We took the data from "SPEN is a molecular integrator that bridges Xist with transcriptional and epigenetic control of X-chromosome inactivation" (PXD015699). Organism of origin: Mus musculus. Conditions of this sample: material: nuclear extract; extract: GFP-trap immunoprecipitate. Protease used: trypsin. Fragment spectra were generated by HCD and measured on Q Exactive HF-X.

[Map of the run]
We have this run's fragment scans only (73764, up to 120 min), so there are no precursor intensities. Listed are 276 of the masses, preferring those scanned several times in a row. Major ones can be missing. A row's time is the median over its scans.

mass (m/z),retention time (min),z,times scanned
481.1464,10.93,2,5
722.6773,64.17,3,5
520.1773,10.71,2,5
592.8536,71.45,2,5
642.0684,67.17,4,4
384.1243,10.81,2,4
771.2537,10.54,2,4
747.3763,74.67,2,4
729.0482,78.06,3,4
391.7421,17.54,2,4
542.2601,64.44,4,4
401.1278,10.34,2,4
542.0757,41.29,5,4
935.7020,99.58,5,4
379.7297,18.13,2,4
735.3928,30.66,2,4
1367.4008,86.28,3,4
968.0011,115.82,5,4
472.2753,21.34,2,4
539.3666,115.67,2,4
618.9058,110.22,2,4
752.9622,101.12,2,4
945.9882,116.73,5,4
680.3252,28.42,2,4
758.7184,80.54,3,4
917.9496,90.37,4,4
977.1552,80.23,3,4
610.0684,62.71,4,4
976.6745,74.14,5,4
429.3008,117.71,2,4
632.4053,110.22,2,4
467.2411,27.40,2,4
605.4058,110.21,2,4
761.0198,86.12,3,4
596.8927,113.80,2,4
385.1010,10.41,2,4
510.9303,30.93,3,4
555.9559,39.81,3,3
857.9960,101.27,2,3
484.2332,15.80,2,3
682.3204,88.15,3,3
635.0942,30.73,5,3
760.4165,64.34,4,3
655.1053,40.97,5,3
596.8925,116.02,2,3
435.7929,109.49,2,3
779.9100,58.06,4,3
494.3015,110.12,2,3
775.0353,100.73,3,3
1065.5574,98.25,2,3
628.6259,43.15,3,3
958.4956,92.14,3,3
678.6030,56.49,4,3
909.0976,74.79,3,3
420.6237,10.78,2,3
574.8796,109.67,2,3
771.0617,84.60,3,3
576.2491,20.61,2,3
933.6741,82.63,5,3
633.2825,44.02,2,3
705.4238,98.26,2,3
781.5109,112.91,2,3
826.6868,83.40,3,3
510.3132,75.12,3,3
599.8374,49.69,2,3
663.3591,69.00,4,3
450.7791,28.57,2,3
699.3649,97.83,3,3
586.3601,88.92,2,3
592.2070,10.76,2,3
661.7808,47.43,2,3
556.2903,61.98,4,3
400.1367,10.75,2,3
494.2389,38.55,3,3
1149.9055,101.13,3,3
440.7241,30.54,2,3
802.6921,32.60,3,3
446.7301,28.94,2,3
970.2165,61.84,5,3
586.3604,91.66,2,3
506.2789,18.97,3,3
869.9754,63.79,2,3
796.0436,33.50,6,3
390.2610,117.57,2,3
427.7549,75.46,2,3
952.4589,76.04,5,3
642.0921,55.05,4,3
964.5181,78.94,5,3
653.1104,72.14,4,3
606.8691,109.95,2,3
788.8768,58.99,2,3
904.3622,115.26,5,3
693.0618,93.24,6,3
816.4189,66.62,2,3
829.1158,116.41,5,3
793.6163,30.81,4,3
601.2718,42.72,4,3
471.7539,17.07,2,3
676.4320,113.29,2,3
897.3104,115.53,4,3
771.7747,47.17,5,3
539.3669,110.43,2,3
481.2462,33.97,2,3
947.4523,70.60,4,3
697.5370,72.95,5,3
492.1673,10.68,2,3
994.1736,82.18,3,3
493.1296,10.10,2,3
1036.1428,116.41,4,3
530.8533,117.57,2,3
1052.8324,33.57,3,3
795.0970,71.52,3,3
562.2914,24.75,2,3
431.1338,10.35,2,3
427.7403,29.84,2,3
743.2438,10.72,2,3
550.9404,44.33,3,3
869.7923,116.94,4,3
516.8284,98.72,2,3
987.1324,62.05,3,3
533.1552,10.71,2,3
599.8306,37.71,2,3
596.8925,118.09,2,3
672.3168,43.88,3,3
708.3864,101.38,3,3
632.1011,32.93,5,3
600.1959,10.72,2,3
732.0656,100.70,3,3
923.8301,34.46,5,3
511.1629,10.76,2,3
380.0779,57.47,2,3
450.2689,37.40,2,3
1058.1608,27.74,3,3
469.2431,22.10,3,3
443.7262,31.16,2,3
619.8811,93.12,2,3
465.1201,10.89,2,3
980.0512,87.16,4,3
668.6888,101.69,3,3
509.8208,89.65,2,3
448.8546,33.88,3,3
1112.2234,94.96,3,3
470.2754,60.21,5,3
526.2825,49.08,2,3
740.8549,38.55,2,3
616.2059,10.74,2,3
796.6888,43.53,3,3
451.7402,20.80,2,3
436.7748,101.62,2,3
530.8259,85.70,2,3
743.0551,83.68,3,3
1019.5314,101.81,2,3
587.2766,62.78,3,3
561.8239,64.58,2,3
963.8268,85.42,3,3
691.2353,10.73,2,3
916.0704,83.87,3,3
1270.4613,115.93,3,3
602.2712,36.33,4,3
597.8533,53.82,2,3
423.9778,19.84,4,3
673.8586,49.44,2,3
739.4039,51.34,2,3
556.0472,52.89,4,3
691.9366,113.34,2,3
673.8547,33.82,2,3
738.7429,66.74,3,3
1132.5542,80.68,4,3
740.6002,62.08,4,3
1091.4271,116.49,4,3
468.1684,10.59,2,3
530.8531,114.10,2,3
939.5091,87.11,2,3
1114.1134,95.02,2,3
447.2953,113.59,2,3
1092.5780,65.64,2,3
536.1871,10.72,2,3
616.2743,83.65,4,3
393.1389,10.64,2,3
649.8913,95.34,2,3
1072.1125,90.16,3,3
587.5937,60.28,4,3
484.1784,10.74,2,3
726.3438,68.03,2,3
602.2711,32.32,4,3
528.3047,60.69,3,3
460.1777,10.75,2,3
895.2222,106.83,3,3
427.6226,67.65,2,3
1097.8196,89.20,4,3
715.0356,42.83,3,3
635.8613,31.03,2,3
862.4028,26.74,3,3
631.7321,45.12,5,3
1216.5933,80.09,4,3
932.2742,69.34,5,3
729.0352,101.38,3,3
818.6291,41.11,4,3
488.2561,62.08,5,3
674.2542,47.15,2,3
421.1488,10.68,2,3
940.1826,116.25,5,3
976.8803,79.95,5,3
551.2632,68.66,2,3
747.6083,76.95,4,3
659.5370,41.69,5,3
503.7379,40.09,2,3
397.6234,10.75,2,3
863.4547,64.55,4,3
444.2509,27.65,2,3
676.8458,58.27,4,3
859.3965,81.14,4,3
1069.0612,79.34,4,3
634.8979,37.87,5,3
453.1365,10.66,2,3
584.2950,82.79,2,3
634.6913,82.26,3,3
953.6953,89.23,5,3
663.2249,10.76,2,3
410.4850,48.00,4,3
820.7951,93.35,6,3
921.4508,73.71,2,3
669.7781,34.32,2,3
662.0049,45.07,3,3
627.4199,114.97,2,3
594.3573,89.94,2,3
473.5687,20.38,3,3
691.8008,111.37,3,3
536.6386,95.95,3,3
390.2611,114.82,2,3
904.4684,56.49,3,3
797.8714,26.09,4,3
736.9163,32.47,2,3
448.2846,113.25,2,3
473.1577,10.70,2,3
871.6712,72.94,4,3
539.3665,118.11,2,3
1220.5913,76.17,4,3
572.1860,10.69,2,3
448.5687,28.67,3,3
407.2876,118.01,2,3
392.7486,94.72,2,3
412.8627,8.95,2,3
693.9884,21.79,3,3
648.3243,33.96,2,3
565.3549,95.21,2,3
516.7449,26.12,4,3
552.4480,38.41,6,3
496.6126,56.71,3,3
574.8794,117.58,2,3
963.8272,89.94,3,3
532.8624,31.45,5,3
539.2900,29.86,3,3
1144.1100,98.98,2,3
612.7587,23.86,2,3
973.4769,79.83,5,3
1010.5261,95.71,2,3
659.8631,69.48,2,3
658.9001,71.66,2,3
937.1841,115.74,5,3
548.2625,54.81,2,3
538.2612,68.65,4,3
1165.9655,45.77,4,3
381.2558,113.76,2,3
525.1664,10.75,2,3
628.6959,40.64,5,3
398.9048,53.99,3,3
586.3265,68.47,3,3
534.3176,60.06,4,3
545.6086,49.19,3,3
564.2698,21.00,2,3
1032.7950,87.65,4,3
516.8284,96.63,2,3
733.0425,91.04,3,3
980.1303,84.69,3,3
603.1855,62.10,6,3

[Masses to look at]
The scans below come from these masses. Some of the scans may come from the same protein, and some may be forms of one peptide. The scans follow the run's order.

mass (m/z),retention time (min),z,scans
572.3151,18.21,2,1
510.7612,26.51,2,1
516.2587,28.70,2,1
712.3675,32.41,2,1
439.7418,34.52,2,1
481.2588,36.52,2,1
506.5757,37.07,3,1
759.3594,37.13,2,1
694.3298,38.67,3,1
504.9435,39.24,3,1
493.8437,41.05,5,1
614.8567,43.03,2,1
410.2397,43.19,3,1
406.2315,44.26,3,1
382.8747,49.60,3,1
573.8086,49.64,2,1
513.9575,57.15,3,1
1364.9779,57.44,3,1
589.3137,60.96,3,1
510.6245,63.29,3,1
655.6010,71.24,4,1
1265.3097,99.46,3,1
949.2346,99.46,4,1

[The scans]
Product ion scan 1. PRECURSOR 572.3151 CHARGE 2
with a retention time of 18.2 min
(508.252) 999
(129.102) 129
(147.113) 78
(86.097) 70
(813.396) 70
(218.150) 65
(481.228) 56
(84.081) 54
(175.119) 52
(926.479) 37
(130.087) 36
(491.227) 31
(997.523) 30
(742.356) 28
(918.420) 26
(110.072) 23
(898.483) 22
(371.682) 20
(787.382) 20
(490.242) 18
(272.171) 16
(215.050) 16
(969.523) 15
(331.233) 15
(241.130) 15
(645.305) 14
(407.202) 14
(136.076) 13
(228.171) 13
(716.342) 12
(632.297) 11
Assignments:
- 147.113: y(1)
- 218.150: y(2)
- 331.233: y(3)
- 742.356: b(8)
- 371.682: b(8)²⁺
- 813.396: b(9)
- 407.202: b(9)²⁺
- 926.479: b(10)
- 997.523: b(11)
- 129.102: y(1)-H2O
- 130.087: y(1)-NH3
- 898.483: a(10)
- 969.523: a(11)
- 84.081: immonium K-NH3
- 86.097: immonium L/I
Candidate sequences: {"RSQANGAGALAK": "probable"}
Protein: Poly(A)-specific ribonuclease PARN (Parn, Q8VDG3)

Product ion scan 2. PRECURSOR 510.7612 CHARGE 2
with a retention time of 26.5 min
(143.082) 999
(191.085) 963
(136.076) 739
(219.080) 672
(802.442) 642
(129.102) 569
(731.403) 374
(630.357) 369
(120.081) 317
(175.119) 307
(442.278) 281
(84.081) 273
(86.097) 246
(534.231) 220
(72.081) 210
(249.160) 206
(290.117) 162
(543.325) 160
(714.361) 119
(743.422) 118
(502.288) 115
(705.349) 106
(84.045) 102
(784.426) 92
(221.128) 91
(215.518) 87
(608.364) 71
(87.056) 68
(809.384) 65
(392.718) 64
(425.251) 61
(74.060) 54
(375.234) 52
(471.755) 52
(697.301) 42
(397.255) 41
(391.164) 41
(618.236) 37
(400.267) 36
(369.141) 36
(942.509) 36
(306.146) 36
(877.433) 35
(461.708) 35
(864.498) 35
Assignments:
- 175.119: y(1)
- 442.278: y(4)
- 543.325: y(5)
- 630.357: y(6)
- 731.403: y(7)
- 802.442: y(8)
- 219.080: b(2)
- 290.117: b(3)
- 391.164: b(4)
- 425.251: y(4)-NH3
- 784.426: y(8)-H2O
- 392.718: y(8)-H2O²⁺
- 191.085: a(2)
- 72.081: immonium V
- 74.060: immonium T
Candidate sequences: {"SMATSTPVAR": "confident"}
Protein: Zinc finger protein 462 (Znf462, B1AWL2)

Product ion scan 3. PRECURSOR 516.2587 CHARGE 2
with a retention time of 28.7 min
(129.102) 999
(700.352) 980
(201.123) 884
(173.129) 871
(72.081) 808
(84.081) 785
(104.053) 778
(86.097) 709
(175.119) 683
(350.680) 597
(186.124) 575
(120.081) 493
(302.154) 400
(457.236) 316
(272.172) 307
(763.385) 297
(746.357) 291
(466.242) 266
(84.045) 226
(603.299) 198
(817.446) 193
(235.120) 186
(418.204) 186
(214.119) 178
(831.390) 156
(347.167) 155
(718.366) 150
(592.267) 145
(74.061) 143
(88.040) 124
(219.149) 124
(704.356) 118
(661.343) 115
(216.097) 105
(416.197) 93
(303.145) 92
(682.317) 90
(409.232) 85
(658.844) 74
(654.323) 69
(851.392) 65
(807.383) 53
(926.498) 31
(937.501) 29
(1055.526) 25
Assignments:
- 175.119: y(1)
- 466.242: y(3)
- 603.299: y(4)
- 302.154: y(4)²⁺
- 700.352: y(5)
- 350.680: y(5)²⁺
- 831.390: y(6)
- 416.197: y(6)²⁺
- 201.123: b(2)
- 173.129: a(2)
- 235.120: internal-PH
- 84.045: immonium Q-NH3
- 86.097: immonium L/I
- 104.053: immonium M
Candidate sequences: {"SLMPHYQR": "confident"}
Protein: Zinc finger protein 462 (Znf462, B1AWL2)

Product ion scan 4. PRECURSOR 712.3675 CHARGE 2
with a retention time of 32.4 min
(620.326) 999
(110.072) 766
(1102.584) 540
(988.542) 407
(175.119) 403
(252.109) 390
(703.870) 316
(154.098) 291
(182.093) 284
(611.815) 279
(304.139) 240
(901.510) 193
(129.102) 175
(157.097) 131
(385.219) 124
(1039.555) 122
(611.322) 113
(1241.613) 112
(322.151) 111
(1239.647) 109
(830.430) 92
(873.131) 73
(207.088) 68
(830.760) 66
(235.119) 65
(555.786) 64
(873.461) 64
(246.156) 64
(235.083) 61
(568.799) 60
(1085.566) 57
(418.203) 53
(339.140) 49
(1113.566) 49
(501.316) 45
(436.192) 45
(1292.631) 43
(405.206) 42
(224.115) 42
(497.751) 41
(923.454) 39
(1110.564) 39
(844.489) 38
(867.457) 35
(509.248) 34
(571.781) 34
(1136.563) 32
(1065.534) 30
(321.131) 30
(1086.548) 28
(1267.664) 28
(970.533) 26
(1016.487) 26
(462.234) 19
Assignments:
- 175.119: y(1)
- 405.206: y(3)
- 844.489: y(7)
- 901.510: y(8)
- 988.542: y(9)
- 1102.584: y(10)
- 1239.647: y(11)
- 620.326: y(11)²⁺
- 322.151: b(3)
- 436.192: b(4)
- 970.533: y(9)-H2O
- 1085.566: y(10)-NH3
- 611.322: y(11)-H2O²⁺
- 611.815: y(11)-NH3²⁺
- 304.139: b(3)-H2O
- 157.097: a(2)
- 224.115: internal-HN-CO
- 235.119: internal-PH
- 252.109: internal-HN
- 321.131: internal-HNS-H2O
- 339.140: internal-HNS
- 110.072: immonium H
Candidate sequences: {"SPHNSGLVNLTER": "confident"}
Protein: Zinc finger protein 462 (Znf462, B1AWL2)

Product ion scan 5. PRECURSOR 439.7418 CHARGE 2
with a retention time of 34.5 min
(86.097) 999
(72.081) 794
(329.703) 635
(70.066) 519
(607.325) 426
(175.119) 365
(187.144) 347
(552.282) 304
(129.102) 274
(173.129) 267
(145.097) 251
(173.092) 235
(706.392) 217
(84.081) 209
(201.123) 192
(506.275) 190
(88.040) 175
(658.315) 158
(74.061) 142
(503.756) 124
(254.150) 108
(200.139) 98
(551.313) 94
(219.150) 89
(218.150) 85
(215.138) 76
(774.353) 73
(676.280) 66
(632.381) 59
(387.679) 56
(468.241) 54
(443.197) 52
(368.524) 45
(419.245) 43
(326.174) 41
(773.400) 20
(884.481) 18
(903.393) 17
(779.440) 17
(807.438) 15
Assignments:
- 175.119: y(1)
- 419.245: y(3)
- 506.275: y(4)
- 607.325: y(5)
- 706.392: y(6)
- 807.438: y(7)
- 173.092: b(2)
- 254.150: b(3)-H2O
- 145.097: a(2)
- 173.129: internal-TV-CO
- 201.123: internal-TV
- 72.081: immonium V
- 74.061: immonium T
- 86.097: immonium L/I
Candidate sequences: {"ATVTSIMR": "confident"}
Protein: Zinc finger protein 462 (Znf462, B1AWL2)

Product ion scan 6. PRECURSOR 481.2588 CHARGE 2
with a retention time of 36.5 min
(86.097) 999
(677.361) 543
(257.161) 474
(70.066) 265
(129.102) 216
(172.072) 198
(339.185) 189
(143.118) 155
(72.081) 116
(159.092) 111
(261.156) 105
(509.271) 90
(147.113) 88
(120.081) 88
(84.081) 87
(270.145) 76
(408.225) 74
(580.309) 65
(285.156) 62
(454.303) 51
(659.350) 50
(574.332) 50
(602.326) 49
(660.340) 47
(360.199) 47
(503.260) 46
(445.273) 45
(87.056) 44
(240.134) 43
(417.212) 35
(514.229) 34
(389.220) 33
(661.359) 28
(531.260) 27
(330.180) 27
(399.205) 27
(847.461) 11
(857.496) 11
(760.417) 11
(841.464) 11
Assignments:
- 147.113: y(1)
- 261.156: y(2)
- 408.225: y(3)
- 509.271: y(4)
- 580.309: y(5)
- 677.361: y(6)
- 339.185: y(6)²⁺
- 847.461: y(8)
- 172.072: b(3)
- 285.156: b(4)
- 129.102: y(1)-H2O
- 659.350: y(6)-H2O
- 660.340: y(6)-NH3
- 330.180: y(6)-H2O²⁺
- 87.056: a(2)
- 257.161: a(4)
- 270.145: internal-PAT
- 417.212: internal-PATF
- 70.066: immonium P
- 84.081: immonium K-NH3
- 86.097: immonium L/I
- 120.081: immonium F
Candidate sequences: {"GGGLPATFNK": "confident"}
Protein: Zinc finger protein 462 (Znf462, B1AWL2)

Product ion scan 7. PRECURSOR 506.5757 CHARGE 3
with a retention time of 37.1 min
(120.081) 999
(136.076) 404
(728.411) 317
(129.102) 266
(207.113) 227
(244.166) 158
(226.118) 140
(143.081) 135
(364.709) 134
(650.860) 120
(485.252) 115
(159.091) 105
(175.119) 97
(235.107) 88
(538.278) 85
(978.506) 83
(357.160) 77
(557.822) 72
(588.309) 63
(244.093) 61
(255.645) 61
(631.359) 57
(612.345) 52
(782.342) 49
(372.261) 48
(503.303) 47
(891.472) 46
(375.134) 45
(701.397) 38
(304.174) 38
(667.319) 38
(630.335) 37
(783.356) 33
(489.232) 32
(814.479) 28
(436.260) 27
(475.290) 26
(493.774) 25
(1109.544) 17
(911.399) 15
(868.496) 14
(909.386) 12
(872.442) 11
Assignments:
- 244.166: y(2)
- 372.261: y(3)
- 503.303: y(4)
- 631.359: y(5)
- 728.411: y(6)
- 364.709: y(6)²⁺
- 891.472: y(7)
- 978.506: y(8)
- 1109.544: y(9)
- 235.107: b(2)
- 129.102: y(1)-H2O
- 207.113: a(2)
- 226.118: internal-PQ
- 357.160: internal-PQM
- 485.252: internal-PQMK
- 120.081: immonium F
- 136.076: immonium Y
Candidate sequences: {"FSSSMSYPQMKPK": "confident"}
Protein: Zinc finger protein 462 (Znf462, B1AWL2)
Probable second peptide in the scan: FRSFEDEEIQKHLQSK, 4+, precursor 506.01. Ions: b(2) 304.174, y(4) 475.290, b(4) 538.278, y(5) 612.345, b(5) 667.319, b(6) 782.342, y(7) 868.496

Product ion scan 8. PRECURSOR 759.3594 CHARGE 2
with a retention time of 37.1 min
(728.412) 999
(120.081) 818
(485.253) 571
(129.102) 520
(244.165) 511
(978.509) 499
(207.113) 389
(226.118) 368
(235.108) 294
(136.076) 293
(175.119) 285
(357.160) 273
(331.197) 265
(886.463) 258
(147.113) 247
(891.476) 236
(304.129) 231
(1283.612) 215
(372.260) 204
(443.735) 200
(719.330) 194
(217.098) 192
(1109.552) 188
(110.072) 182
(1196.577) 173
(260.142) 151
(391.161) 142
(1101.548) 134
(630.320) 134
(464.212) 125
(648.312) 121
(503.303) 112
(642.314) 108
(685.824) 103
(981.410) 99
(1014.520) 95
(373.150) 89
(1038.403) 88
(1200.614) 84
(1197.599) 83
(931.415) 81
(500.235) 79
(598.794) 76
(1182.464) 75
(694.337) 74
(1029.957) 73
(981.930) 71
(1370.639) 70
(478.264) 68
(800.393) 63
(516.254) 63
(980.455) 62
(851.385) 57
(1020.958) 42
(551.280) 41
The same neutral mass as scan 7, in a different charge state and at about the same time. The peaks in common include scan 7's b(2), y(2), y(3), y(4), y(6), y(7), y(8) and y(9).
Assignments:
- 147.113: y(1)
- 244.165: y(2)
- 372.260: y(3)
- 503.303: y(4)
- 728.412: y(6)
- 891.476: y(7)
- 978.509: y(8)
- 1109.552: y(9)
- 1196.577: y(10)
- 598.794: y(10)²⁺
- 1283.612: y(11)
- 642.314: y(11)²⁺
- 1370.639: y(12)
- 685.824: y(12)²⁺
- 235.108: b(2)
- 129.102: y(1)-H2O
- 217.098: b(2)-H2O
- 304.129: b(3)-H2O
- 391.161: b(4)-H2O
- 207.113: a(2)
- 226.118: internal-PQ
- 260.142: internal-MK
- 357.160: internal-PQM
- 485.253: internal-PQMK
- 120.081: immonium F
- 136.076: immonium Y
Candidate sequences: {"FSSSMSYPQMKPK": "confident"}
Protein: Zinc finger protein 462 (Znf462, B1AWL2)

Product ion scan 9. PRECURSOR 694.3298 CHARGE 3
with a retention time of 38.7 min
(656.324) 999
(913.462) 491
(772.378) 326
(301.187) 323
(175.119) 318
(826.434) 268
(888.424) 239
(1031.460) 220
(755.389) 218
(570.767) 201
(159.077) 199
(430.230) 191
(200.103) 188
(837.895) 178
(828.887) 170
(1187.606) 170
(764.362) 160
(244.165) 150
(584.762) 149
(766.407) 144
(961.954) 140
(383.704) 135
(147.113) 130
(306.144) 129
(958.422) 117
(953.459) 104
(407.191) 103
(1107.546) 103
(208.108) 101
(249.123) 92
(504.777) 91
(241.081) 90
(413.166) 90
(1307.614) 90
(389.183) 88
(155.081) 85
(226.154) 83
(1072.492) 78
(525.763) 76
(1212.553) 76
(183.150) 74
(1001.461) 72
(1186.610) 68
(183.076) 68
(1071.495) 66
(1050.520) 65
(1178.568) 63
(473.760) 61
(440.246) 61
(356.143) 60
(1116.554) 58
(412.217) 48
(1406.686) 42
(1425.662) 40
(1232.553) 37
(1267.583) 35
Assignments:
- 147.113: y(1)
- 244.165: y(2)
- 301.187: y(3)
- 430.230: y(4)
- 656.324: y(6)
- 755.389: y(7)
- 826.434: y(8)
- 913.462: y(9)
- 1050.520: y(10)
- 525.763: y(10)²⁺
- 1107.546: y(11)
- 1178.568: y(12)
- 1307.614: y(13)
- 1406.686: y(14)
- 772.378: y(15)²⁺
- 837.895: y(16)²⁺
- 888.424: y(17)²⁺
- 961.954: y(18)²⁺
- 159.077: b(2)
- 306.144: b(3)
- 407.191: b(4)
- 1031.460: b(10)
- 584.762: b(11)²⁺
- 1425.662: b(14)
- 226.154: y(2)-H2O
- 412.217: y(4)-H2O
- 828.887: y(16)-H2O²⁺
- 389.183: b(4)-H2O
- 155.081: internal-GP
- 249.123: internal-FT
- 356.143: internal-PEE
- 413.166: internal-PEEG
Candidate sequences: {"SAFTMHVEAGHSAVPEEGPK": "confident"}
Protein: Zinc finger protein 462 (Znf462, B1AWL2)

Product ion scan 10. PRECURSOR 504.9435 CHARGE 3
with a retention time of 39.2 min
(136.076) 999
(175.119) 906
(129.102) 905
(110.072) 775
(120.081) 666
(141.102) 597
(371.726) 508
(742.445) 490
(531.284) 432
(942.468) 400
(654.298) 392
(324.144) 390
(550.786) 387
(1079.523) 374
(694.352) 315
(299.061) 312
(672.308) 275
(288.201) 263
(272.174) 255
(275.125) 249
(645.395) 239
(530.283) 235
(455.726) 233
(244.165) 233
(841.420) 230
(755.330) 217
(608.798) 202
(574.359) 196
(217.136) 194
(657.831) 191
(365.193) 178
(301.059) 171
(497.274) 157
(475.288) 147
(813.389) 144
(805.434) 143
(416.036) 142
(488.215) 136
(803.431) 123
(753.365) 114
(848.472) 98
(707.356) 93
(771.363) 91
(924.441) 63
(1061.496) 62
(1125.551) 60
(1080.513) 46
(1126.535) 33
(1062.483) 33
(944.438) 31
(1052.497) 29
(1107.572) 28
Assignments:
- 475.288: y(5)
- 574.359: y(6)
- 645.395: y(7)
- 742.445: y(8)
- 371.726: y(8)²⁺
- 365.193: b(3)
- 672.308: b(6)
- 1125.551: b(11)
- 129.102: y(1)-H2O
- 654.298: b(6)-H2O
- 753.365: b(7)-H2O
- 1107.572: b(11)-H2O
- 497.274: internal-PAVSAA
- 110.072: immonium H
- 136.076: immonium Y
Candidate sequences: {"HVQYGSVPAVSAAVK": "confident"}
Protein: Zinc finger protein 462 (Znf462, B1AWL2)

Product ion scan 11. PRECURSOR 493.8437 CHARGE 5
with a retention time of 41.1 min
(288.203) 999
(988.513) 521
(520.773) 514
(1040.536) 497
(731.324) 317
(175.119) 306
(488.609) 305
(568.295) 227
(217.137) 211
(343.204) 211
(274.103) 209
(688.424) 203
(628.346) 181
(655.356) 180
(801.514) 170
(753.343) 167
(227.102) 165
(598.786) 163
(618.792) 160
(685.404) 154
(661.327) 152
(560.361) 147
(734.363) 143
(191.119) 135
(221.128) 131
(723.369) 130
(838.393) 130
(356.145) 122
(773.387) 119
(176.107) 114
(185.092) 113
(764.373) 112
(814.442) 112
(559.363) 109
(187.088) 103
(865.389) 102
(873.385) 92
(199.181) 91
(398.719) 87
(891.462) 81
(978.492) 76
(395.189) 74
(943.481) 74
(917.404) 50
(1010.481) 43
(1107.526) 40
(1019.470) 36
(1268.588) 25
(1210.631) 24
Compared with scan 9, this peptide measures about 384.21 Da heavier. Moved by the same mass: that scan's y(3) to 685.404 (y(6) here), y(4) to 814.442 (y(7) here), y(6) to 1040.536 (y(9) here), y(8) to 1210.631 (y(11) here).
Assignments:
- 175.119: y(1)
- 288.203: y(2)
- 685.404: y(6)
- 343.204: y(6)²⁺
- 814.442: y(7)
- 943.481: y(8)
- 1040.536: y(9)
- 520.773: y(9)²⁺
- 1210.631: y(11)
- 764.373: b(22)³⁺
- 398.719: y(7)-H2O²⁺
- 773.387: y(15)-NH3²⁺
- 356.145: internal-PEE
Candidate sequences: {"SAFTMHVEAGHSAVPEEGPKDLR": "probable"}
Protein: Zinc finger protein 462 (Znf462, B1AWL2)

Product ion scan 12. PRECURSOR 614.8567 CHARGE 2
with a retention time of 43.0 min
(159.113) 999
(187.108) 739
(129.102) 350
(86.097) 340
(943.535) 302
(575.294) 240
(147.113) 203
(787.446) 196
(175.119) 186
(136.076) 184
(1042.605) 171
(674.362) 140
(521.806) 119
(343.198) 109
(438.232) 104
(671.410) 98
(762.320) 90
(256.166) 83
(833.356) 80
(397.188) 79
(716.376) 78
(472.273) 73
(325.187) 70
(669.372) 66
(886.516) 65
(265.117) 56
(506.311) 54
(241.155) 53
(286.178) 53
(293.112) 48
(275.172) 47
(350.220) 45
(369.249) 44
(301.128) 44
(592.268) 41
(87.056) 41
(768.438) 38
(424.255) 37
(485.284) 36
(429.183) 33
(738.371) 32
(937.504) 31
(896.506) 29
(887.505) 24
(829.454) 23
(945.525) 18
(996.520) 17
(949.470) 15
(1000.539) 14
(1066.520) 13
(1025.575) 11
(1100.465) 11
Assignments:
- 147.113: y(1)
- 275.172: y(2)
- 438.232: y(3)
- 575.294: y(4)
- 674.362: y(5)
- 787.446: y(6)
- 886.516: y(7)
- 943.535: y(8)
- 472.273: y(8)²⁺
- 1042.605: y(9)
- 521.806: y(9)²⁺
- 187.108: b(2)
- 286.178: b(3)
- 343.198: b(4)
- 129.102: y(1)-H2O
- 1025.575: y(9)-NH3
- 325.187: b(4)-H2O
- 424.255: b(5)-H2O
- 159.113: a(2)
- 256.166: internal-VVG
- 301.128: internal-HY
- 350.220: internal-LVH
- 369.249: internal-VGVL
- 86.097: immonium L/I
- 136.076: immonium Y
Candidate sequences: {"SVVGVLVHYQK": "confident"}
Protein: Zinc finger protein 462 (Znf462, B1AWL2)

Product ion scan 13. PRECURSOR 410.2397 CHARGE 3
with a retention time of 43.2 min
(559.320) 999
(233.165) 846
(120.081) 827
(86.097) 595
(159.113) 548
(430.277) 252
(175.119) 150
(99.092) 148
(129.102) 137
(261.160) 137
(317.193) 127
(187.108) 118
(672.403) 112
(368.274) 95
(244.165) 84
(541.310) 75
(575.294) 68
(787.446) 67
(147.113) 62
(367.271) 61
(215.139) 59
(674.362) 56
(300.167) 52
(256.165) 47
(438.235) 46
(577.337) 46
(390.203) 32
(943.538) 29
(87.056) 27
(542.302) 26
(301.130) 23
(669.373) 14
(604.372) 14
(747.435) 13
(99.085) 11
The same neutral mass as scan 12, in a different charge state and at about the same time. The peaks in common include scan 12's b(2), y(1), y(3), y(4), y(5), y(6) and y(8).
Assignments:
- 147.113: y(1)
- 438.235: y(3)
- 575.294: y(4)
- 674.362: y(5)
- 787.446: y(6)
- 943.538: y(8)
- 187.108: b(2)
- 129.102: y(1)-H2O
- 159.113: a(2)
- 256.165: internal-VVG
- 86.097: immonium L/I
Candidate sequences: {"SVVGVLVHYQK": "confident"}
Protein: Zinc finger protein 462 (Znf462, B1AWL2)

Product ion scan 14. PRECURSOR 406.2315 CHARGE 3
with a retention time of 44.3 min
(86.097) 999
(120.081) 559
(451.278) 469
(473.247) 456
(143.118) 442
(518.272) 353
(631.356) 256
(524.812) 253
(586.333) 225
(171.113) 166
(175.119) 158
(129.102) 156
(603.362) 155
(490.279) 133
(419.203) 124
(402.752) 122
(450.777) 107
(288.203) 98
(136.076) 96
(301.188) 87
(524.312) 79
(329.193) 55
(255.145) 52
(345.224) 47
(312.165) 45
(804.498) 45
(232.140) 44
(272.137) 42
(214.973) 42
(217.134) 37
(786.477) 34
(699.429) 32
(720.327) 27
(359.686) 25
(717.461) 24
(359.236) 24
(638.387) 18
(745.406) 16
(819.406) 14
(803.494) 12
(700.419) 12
Assignments:
- 175.119: y(1)
- 329.193: y(3)
- 473.247: y(5)
- 586.333: y(6)
- 272.137: b(2)
- 419.203: b(3)
- 518.272: b(4)
- 631.356: b(5)
- 255.145: y(2)-NH3
- 312.165: y(3)-NH3
- 490.279: a(4)
- 603.362: a(5)
- 143.118: internal-LG-CO
- 171.113: internal-LG
- 86.097: immonium L/I
- 120.081: immonium F
Candidate sequences: {"RDFVILGSGPR": "confident"}
Protein: Zinc finger protein 462 (Znf462, B1AWL2)

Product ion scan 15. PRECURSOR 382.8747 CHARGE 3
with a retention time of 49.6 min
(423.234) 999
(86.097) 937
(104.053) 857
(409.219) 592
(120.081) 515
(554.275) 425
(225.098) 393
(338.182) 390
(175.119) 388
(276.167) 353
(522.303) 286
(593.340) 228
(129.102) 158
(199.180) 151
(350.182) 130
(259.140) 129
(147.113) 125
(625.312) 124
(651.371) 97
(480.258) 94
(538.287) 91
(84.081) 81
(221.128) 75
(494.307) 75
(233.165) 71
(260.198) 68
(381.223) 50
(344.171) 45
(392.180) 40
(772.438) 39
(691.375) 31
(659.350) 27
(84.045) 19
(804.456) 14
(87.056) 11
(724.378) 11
Assignments:
- 175.119: y(1)
- 276.167: y(2)
- 423.234: y(3)
- 554.275: y(4)
- 625.312: y(5)
- 225.098: b(2)
- 338.182: b(3)
- 409.219: b(4)
- 522.303: b(5)
- 593.340: b(6)
- 724.378: b(7)
- 259.140: y(2)-NH3
- 381.223: a(4)
- 494.307: a(5)
- 86.097: immonium L/I
- 104.053: immonium M
- 120.081: immonium F
Candidate sequences: {"SHLALAMFTR": "confident"}
Protein: Zinc finger protein 462 (Znf462, B1AWL2)

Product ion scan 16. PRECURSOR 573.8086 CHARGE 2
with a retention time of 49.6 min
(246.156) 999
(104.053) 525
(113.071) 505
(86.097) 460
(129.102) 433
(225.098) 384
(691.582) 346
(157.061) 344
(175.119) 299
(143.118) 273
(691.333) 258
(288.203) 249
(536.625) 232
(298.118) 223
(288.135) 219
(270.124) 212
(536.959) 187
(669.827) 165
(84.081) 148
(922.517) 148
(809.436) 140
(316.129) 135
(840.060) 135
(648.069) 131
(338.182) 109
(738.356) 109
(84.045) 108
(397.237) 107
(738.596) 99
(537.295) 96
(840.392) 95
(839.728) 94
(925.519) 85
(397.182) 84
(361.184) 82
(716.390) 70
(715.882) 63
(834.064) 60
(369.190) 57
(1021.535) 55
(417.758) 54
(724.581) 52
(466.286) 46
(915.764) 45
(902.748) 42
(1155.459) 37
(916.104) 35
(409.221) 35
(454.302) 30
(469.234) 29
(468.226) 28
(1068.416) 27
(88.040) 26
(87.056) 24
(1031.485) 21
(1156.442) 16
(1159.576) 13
The same neutral mass as scan 15, in a different charge state and at about the same time. Recurring here: scan 15's b(2), b(3), b(4) and y(1).
Assignments:
- 175.119: y(1)
- 809.436: y(7)
- 922.517: y(8)
- 225.098: b(2)
- 338.182: b(3)
- 409.221: b(4)
- 361.184: y(6)-NH3²⁺
- 86.097: immonium L/I
- 104.053: immonium M
Candidate sequences: {"SHLALAMFTR": "probable"}
Protein: Zinc finger protein 462 (Znf462, B1AWL2)

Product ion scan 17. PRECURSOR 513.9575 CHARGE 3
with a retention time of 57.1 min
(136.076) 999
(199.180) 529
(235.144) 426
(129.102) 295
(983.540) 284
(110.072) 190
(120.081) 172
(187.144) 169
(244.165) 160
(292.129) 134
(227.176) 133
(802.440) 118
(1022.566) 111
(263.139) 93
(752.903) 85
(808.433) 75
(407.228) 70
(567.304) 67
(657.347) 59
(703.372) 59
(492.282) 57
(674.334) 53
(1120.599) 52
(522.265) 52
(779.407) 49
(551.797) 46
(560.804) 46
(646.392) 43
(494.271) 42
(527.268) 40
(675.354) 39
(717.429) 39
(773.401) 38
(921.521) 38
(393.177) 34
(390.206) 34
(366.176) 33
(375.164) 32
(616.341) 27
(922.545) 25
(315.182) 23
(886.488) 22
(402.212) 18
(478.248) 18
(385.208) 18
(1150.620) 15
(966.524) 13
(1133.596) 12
Assignments:
- 244.165: y(2)
- 407.228: y(3)
- 808.433: y(6)
- 921.521: y(7)
- 1022.566: y(8)
- 1150.620: y(9)
- 657.347: y(10)²⁺
- 227.176: b(2)
- 129.102: y(1)-H2O
- 390.206: y(3)-NH3
- 1133.596: y(9)-NH3
- 567.304: y(9)-NH3²⁺
- 802.440: b(7)-NH3
- 199.180: a(2)
- 292.129: internal-YQ
- 315.182: internal-WK
- 375.164: internal-YQT-H2O
- 393.177: internal-YQT
- 402.212: internal-SWK
- 478.248: internal-WKY
- 136.076: immonium Y
Candidate sequences: {"LIYQTLSWKYPK": "confident"}
Protein: Poly(A)-specific ribonuclease PARN (Parn, Q8VDG3)
Probable second peptide in the scan: YVATLGVEVHPLVFHTNR, 4+, precursor 513.78. Ions: b(2) 263.139, y(4) 527.268, y(5) 674.334, y(6) 773.401, y(7) 886.488, y(8) 983.540, y(9) 1120.599

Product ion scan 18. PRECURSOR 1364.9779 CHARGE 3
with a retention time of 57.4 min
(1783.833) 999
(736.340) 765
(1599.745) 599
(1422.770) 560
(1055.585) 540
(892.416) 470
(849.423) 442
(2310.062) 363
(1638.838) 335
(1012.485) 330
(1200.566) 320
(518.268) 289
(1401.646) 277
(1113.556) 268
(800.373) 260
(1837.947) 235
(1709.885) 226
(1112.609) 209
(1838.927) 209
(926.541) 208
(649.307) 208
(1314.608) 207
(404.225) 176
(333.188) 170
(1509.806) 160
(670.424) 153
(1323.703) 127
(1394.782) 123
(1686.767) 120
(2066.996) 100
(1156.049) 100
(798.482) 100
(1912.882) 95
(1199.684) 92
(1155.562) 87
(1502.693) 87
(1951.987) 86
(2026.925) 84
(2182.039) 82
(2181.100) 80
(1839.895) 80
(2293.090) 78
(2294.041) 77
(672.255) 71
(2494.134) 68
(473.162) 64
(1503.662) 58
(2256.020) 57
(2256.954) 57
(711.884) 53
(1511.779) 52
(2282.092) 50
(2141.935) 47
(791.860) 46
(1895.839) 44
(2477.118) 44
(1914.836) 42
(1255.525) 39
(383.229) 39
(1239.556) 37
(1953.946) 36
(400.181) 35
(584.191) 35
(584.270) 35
Assignments:
- 333.188: y(3)
- 404.225: y(4)
- 518.268: y(5)
- 649.307: y(6)
- 736.340: y(7)
- 849.423: y(8)
- 1012.485: y(9)
- 1200.566: y(11)
- 1314.608: y(12)
- 1401.646: y(13)
- 1502.693: y(14)
- 1599.745: y(15)
- 800.373: y(15)²⁺
- 1686.767: y(16)
- 1783.833: y(17)
- 892.416: y(17)²⁺
- 1912.882: y(18)
- 2026.925: y(19)
- 2141.935: y(20)
- 670.424: b(6)
- 798.482: b(7)
- 926.541: b(8)
- 1055.585: b(9)
- 1112.609: b(10)
- 1323.703: b(12)
- 1422.770: b(13)
- 711.884: b(13)²⁺
- 1509.806: b(14)
- 1638.838: b(15)
- 1709.885: b(16)
- 1837.947: b(17)
- 1951.987: b(18)
- 2066.996: b(19)
- 2310.062: b(21)
- 1155.562: b(21)²⁺
- 791.860: y(15)-NH3²⁺
- 1895.839: y(18)-NH3
- 383.229: b(4)-H2O
- 2293.090: b(21)-NH3
- 1394.782: a(13)
- 2282.092: a(21)
- 400.181: internal-PTSN
- 473.162: internal-NDNE
- 584.270: internal-PSPTSN
Candidate sequences: {"ILSSIRQQEGPNVSEAQNDNEPSPTSNSTYLSMNAASR": "confident"}
Protein: Zinc finger protein 462 (Znf462, B1AWL2)

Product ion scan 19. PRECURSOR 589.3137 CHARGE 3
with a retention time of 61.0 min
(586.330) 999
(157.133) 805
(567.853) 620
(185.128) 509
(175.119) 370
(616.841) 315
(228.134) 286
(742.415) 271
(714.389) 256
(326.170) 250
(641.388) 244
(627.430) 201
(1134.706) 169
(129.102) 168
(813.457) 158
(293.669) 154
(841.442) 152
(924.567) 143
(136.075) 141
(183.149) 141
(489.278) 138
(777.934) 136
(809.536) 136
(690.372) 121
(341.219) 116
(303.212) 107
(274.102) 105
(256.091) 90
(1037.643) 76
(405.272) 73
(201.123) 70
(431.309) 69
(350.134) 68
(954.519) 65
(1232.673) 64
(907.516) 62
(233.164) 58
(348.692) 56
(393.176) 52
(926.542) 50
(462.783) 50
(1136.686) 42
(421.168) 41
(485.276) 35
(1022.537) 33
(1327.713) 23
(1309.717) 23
Assignments:
- 175.119: y(1)
- 303.212: y(2)
- 431.309: y(3)
- 627.430: y(5)
- 907.516: y(7)
- 1022.537: y(8)
- 1232.673: y(10)
- 616.841: y(10)²⁺
- 690.372: y(11)²⁺
- 185.128: b(2)
- 809.536: y(7)-H3PO4
- 405.272: y(7)-H3PO4²⁺
- 924.567: y(8)-H3PO4
- 462.783: y(8)-H3PO4²⁺
- 1037.643: y(9)-H3PO4
- 1134.706: y(10)-H3PO4
- 567.853: y(10)-H3PO4²⁺
- 641.388: y(11)-H3PO4²⁺
- 742.415: y(13)-H3PO4²⁺
- 777.934: y(14)-H3PO4²⁺
- 157.133: a(2)
- 256.091: internal-ASD-H2O
- 274.102: internal-ASD
- 326.170: internal-PLD
- 350.134: internal-SDF
Candidate sequences: {"LASDFPLDLS[Phospho]PVKKR": "probable"}
Protein: Zinc finger protein 462 (Znf462, B1AWL2)

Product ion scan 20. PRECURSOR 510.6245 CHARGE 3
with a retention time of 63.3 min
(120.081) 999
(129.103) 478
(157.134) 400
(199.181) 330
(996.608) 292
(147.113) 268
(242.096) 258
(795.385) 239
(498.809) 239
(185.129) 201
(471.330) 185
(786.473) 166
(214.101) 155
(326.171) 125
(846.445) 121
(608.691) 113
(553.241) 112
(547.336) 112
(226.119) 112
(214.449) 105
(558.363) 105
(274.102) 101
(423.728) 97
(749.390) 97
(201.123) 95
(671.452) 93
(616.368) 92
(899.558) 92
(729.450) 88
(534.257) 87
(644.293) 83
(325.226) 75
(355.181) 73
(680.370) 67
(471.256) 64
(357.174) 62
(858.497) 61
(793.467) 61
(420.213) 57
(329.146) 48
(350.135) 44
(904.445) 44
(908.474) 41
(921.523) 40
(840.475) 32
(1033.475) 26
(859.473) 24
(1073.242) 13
Compared with scan 19, this peptide measures about 236.07 Da lighter. Shared peaks include scan 19's b(2). Shifted by that mass, divided by the ion's charge: scan 19's y(7) to 671.452 (y(6) here), y(8) to 786.473 (y(7) here), y(10) to 996.608 (y(9) here), y(10)²⁺ to 498.809 (y(9)²⁺ here).
Assignments:
- 147.113: y(1)
- 471.330: y(4)
- 558.363: y(5)
- 671.452: y(6)
- 786.473: y(7)
- 899.558: y(8)
- 996.608: y(9)
- 498.809: y(9)²⁺
- 185.129: b(2)
- 534.257: b(5)
- 129.103: y(1)-H2O
- 157.134: a(2)
- 201.123: internal-LS
- 274.102: internal-ASD
- 325.226: internal-PVK
- 326.171: internal-PLD
- 350.135: internal-SDF
- 120.081: immonium F
Candidate sequences: {"LASDFPLDLSPVKK": "confident"}
Protein: Zinc finger protein 462 (Znf462, B1AWL2)

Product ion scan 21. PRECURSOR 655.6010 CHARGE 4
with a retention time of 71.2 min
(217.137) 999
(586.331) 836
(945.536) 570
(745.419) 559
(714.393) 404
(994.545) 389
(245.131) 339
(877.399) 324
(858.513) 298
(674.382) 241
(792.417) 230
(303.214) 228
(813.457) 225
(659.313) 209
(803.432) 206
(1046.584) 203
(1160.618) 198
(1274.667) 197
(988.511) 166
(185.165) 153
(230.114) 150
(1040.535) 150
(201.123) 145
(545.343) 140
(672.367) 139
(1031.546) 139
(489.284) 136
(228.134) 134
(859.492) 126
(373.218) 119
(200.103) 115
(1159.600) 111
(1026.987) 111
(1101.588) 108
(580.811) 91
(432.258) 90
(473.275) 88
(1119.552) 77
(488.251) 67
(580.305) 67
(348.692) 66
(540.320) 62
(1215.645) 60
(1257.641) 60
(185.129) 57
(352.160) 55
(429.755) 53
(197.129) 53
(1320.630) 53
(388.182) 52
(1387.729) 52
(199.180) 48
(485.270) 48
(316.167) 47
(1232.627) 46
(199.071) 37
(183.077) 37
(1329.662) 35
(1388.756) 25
Assignments:
- 303.214: y(2)
- 432.258: y(3)
- 545.343: y(4)
- 674.382: y(5)
- 745.419: y(6)
- 373.218: y(6)²⁺
- 858.513: y(7)
- 429.755: y(7)²⁺
- 945.536: y(8)
- 473.275: y(8)²⁺
- 1046.584: y(9)
- 1160.618: y(10)
- 580.811: y(10)²⁺
- 1274.667: y(11)
- 1387.729: y(12)
- 994.545: y(17)²⁺
- 792.417: y(21)³⁺
- 245.131: b(2)
- 316.167: b(3)
- 1119.552: b(10)
- 1232.627: b(11)
- 1257.641: y(11)-NH3
- 217.137: a(2)
- 185.129: internal-LA
- 201.123: internal-SL
- 228.134: internal-IN
- 230.114: internal-TQ
- 388.182: internal-ASTQ
- 488.251: internal-PFKD
Candidate sequences: {"LMASTQPFKDIINNTSLAELEKR": "confident"}
Protein: Poly(A)-specific ribonuclease PARN (Parn, Q8VDG3)

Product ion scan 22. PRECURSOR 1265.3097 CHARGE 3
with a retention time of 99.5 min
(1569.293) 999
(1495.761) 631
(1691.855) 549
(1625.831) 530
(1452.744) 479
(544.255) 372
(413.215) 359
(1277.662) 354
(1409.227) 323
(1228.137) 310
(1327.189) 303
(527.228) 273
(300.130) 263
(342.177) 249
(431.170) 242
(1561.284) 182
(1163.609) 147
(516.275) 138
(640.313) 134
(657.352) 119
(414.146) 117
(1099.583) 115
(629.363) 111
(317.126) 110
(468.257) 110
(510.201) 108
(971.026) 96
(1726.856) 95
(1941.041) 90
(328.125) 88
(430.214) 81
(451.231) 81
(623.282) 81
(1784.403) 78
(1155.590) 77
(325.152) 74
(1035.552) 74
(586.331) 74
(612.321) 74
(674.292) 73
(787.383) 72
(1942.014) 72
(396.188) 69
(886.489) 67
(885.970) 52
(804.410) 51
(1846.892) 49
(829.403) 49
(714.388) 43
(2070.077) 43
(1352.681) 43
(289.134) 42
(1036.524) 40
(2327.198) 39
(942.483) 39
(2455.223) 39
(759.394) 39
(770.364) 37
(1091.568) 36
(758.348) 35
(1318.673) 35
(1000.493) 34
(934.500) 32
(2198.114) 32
Assignments:
- 516.275: y(5)
- 629.363: y(6)
- 885.970: y(16)²⁺
- 1941.041: y(18)
- 971.026: y(18)²⁺
- 2070.077: y(19)
- 1035.552: y(19)²⁺
- 2198.114: y(20)
- 1099.583: y(20)²⁺
- 1163.609: y(21)²⁺
- 2455.223: y(22)
- 1228.137: y(22)²⁺
- 1277.662: y(23)²⁺
- 1327.189: y(24)²⁺
- 1495.761: y(27)²⁺
- 1569.293: y(28)²⁺
- 1625.831: y(29)²⁺
- 1726.856: y(31)²⁺
- 342.177: b(3)
- 413.215: b(4)
- 544.255: b(5)
- 804.410: b(7)
- 1318.673: y(24)-NH3²⁺
- 325.152: b(3)-NH3
- 396.188: b(4)-NH3
- 527.228: b(5)-NH3
- 640.313: b(6)-NH3
- 787.383: b(7)-NH3
- 300.130: internal-NNA
- 317.126: internal-NAM
- 430.214: internal-NAMI
- 431.170: internal-NNAM
Candidate sequences: {"INNAMIFSSYVVEQQEGLNAESQTLREILNSAPK": "probable"}
Protein: Zinc finger protein 462 (Znf462, B1AWL2)

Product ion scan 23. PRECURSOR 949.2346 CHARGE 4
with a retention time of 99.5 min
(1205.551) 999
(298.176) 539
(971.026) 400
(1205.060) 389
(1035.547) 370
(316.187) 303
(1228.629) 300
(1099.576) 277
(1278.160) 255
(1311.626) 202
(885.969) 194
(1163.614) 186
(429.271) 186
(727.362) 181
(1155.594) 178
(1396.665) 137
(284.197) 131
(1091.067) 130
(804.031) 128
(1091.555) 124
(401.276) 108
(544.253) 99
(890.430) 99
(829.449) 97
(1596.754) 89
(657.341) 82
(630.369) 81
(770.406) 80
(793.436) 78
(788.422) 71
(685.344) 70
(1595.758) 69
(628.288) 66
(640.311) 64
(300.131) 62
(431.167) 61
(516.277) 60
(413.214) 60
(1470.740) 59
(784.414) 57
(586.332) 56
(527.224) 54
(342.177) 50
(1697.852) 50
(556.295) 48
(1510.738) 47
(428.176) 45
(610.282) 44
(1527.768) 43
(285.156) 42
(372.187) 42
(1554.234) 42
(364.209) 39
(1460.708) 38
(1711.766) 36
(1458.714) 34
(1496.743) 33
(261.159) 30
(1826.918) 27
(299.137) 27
Same neutral mass as scan 22, at another charge and at about the same time. Shared peaks include scan 22's b(4), b(5), y(5), y(16)²⁺, y(18)²⁺, y(19)²⁺, y(20)²⁺ and y(21)²⁺.
Assignments:
- 516.277: y(5)
- 793.436: y(14)²⁺
- 885.969: y(16)²⁺
- 971.026: y(18)²⁺
- 1035.547: y(19)²⁺
- 1099.576: y(20)²⁺
- 1163.614: y(21)²⁺
- 342.177: b(3)
- 413.214: b(4)
- 544.253: b(5)
- 657.341: b(6)
- 1596.754: b(14)
- 298.176: y(3)-NH3
- 1091.067: y(20)-NH3²⁺
- 527.224: b(5)-NH3
- 640.311: b(6)-NH3
- 285.156: internal-GLN
- 300.131: internal-NNA
- 431.167: internal-NNAM
Candidate sequences: {"INNAMIFSSYVVEQQEGLNAESQTLREILNSAPK": "probable"}
Protein: Zinc finger protein 462 (Znf462, B1AWL2)

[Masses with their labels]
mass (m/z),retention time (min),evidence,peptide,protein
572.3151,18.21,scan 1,RSQANGAGALAK,Parn
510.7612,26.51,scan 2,SMATSTPVAR,Znf462
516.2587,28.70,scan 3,SLMPHYQR,Znf462
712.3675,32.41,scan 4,SPHNSGLVNLTER,Znf462
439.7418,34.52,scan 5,ATVTSIMR,Znf462
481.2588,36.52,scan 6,GGGLPATFNK,Znf462
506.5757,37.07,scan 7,FSSSMSYPQMKPK,Znf462
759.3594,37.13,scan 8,FSSSMSYPQMKPK,Znf462
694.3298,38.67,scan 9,SAFTMHVEAGHSAVPEEGPK,Znf462
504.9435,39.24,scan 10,HVQYGSVPAVSAAVK,Znf462
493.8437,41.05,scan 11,SAFTMHVEAGHSAVPEEGPKDLR,Znf462
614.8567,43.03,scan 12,SVVGVLVHYQK,Znf462
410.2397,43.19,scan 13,SVVGVLVHYQK,Znf462
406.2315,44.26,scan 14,RDFVILGSGPR,Znf462
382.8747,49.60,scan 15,SHLALAMFTR,Znf462
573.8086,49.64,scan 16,SHLALAMFTR,Znf462
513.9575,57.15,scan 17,LIYQTLSWKYPK,Parn
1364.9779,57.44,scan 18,ILSSIRQQEGPNVSEAQNDNEPSPTSNSTYLSMNAASR,Znf462
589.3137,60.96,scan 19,LASDFPLDLS[Phospho]PVKKR,Znf462
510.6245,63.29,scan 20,LASDFPLDLSPVKK,Znf462
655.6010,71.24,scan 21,LMASTQPFKDIINNTSLAELEKR,Parn
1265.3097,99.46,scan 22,INNAMIFSSYVVEQQEGLNAESQTLREILNSAPK,Znf462
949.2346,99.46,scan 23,INNAMIFSSYVVEQQEGLNAESQTLREILNSAPK,Znf462

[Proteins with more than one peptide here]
- Scans 1, 17 and 21: 3 peptides of Poly(A)-specific ribonuclease PARN (Parn, Q8VDG3). These scans cover residues 150-161, 205-216 and 320-342 of its 624 residues.
- Scans 2, 3, 4, 5, 6, 7, 8, 9, 10, 11, 12, 13, 14, 15, 16, 18, 19, 20, 22 and 23: 16 peptides of Zinc finger protein 462 (Znf462, B1AWL2). These scans cover residues 272-309, 338-363, 672-686, 931-938, 945-998, 1118-1128, 1282-1289, 1865-1875, 1979-1993, 2001-2010 and 2222-2244 of its 2495 residues.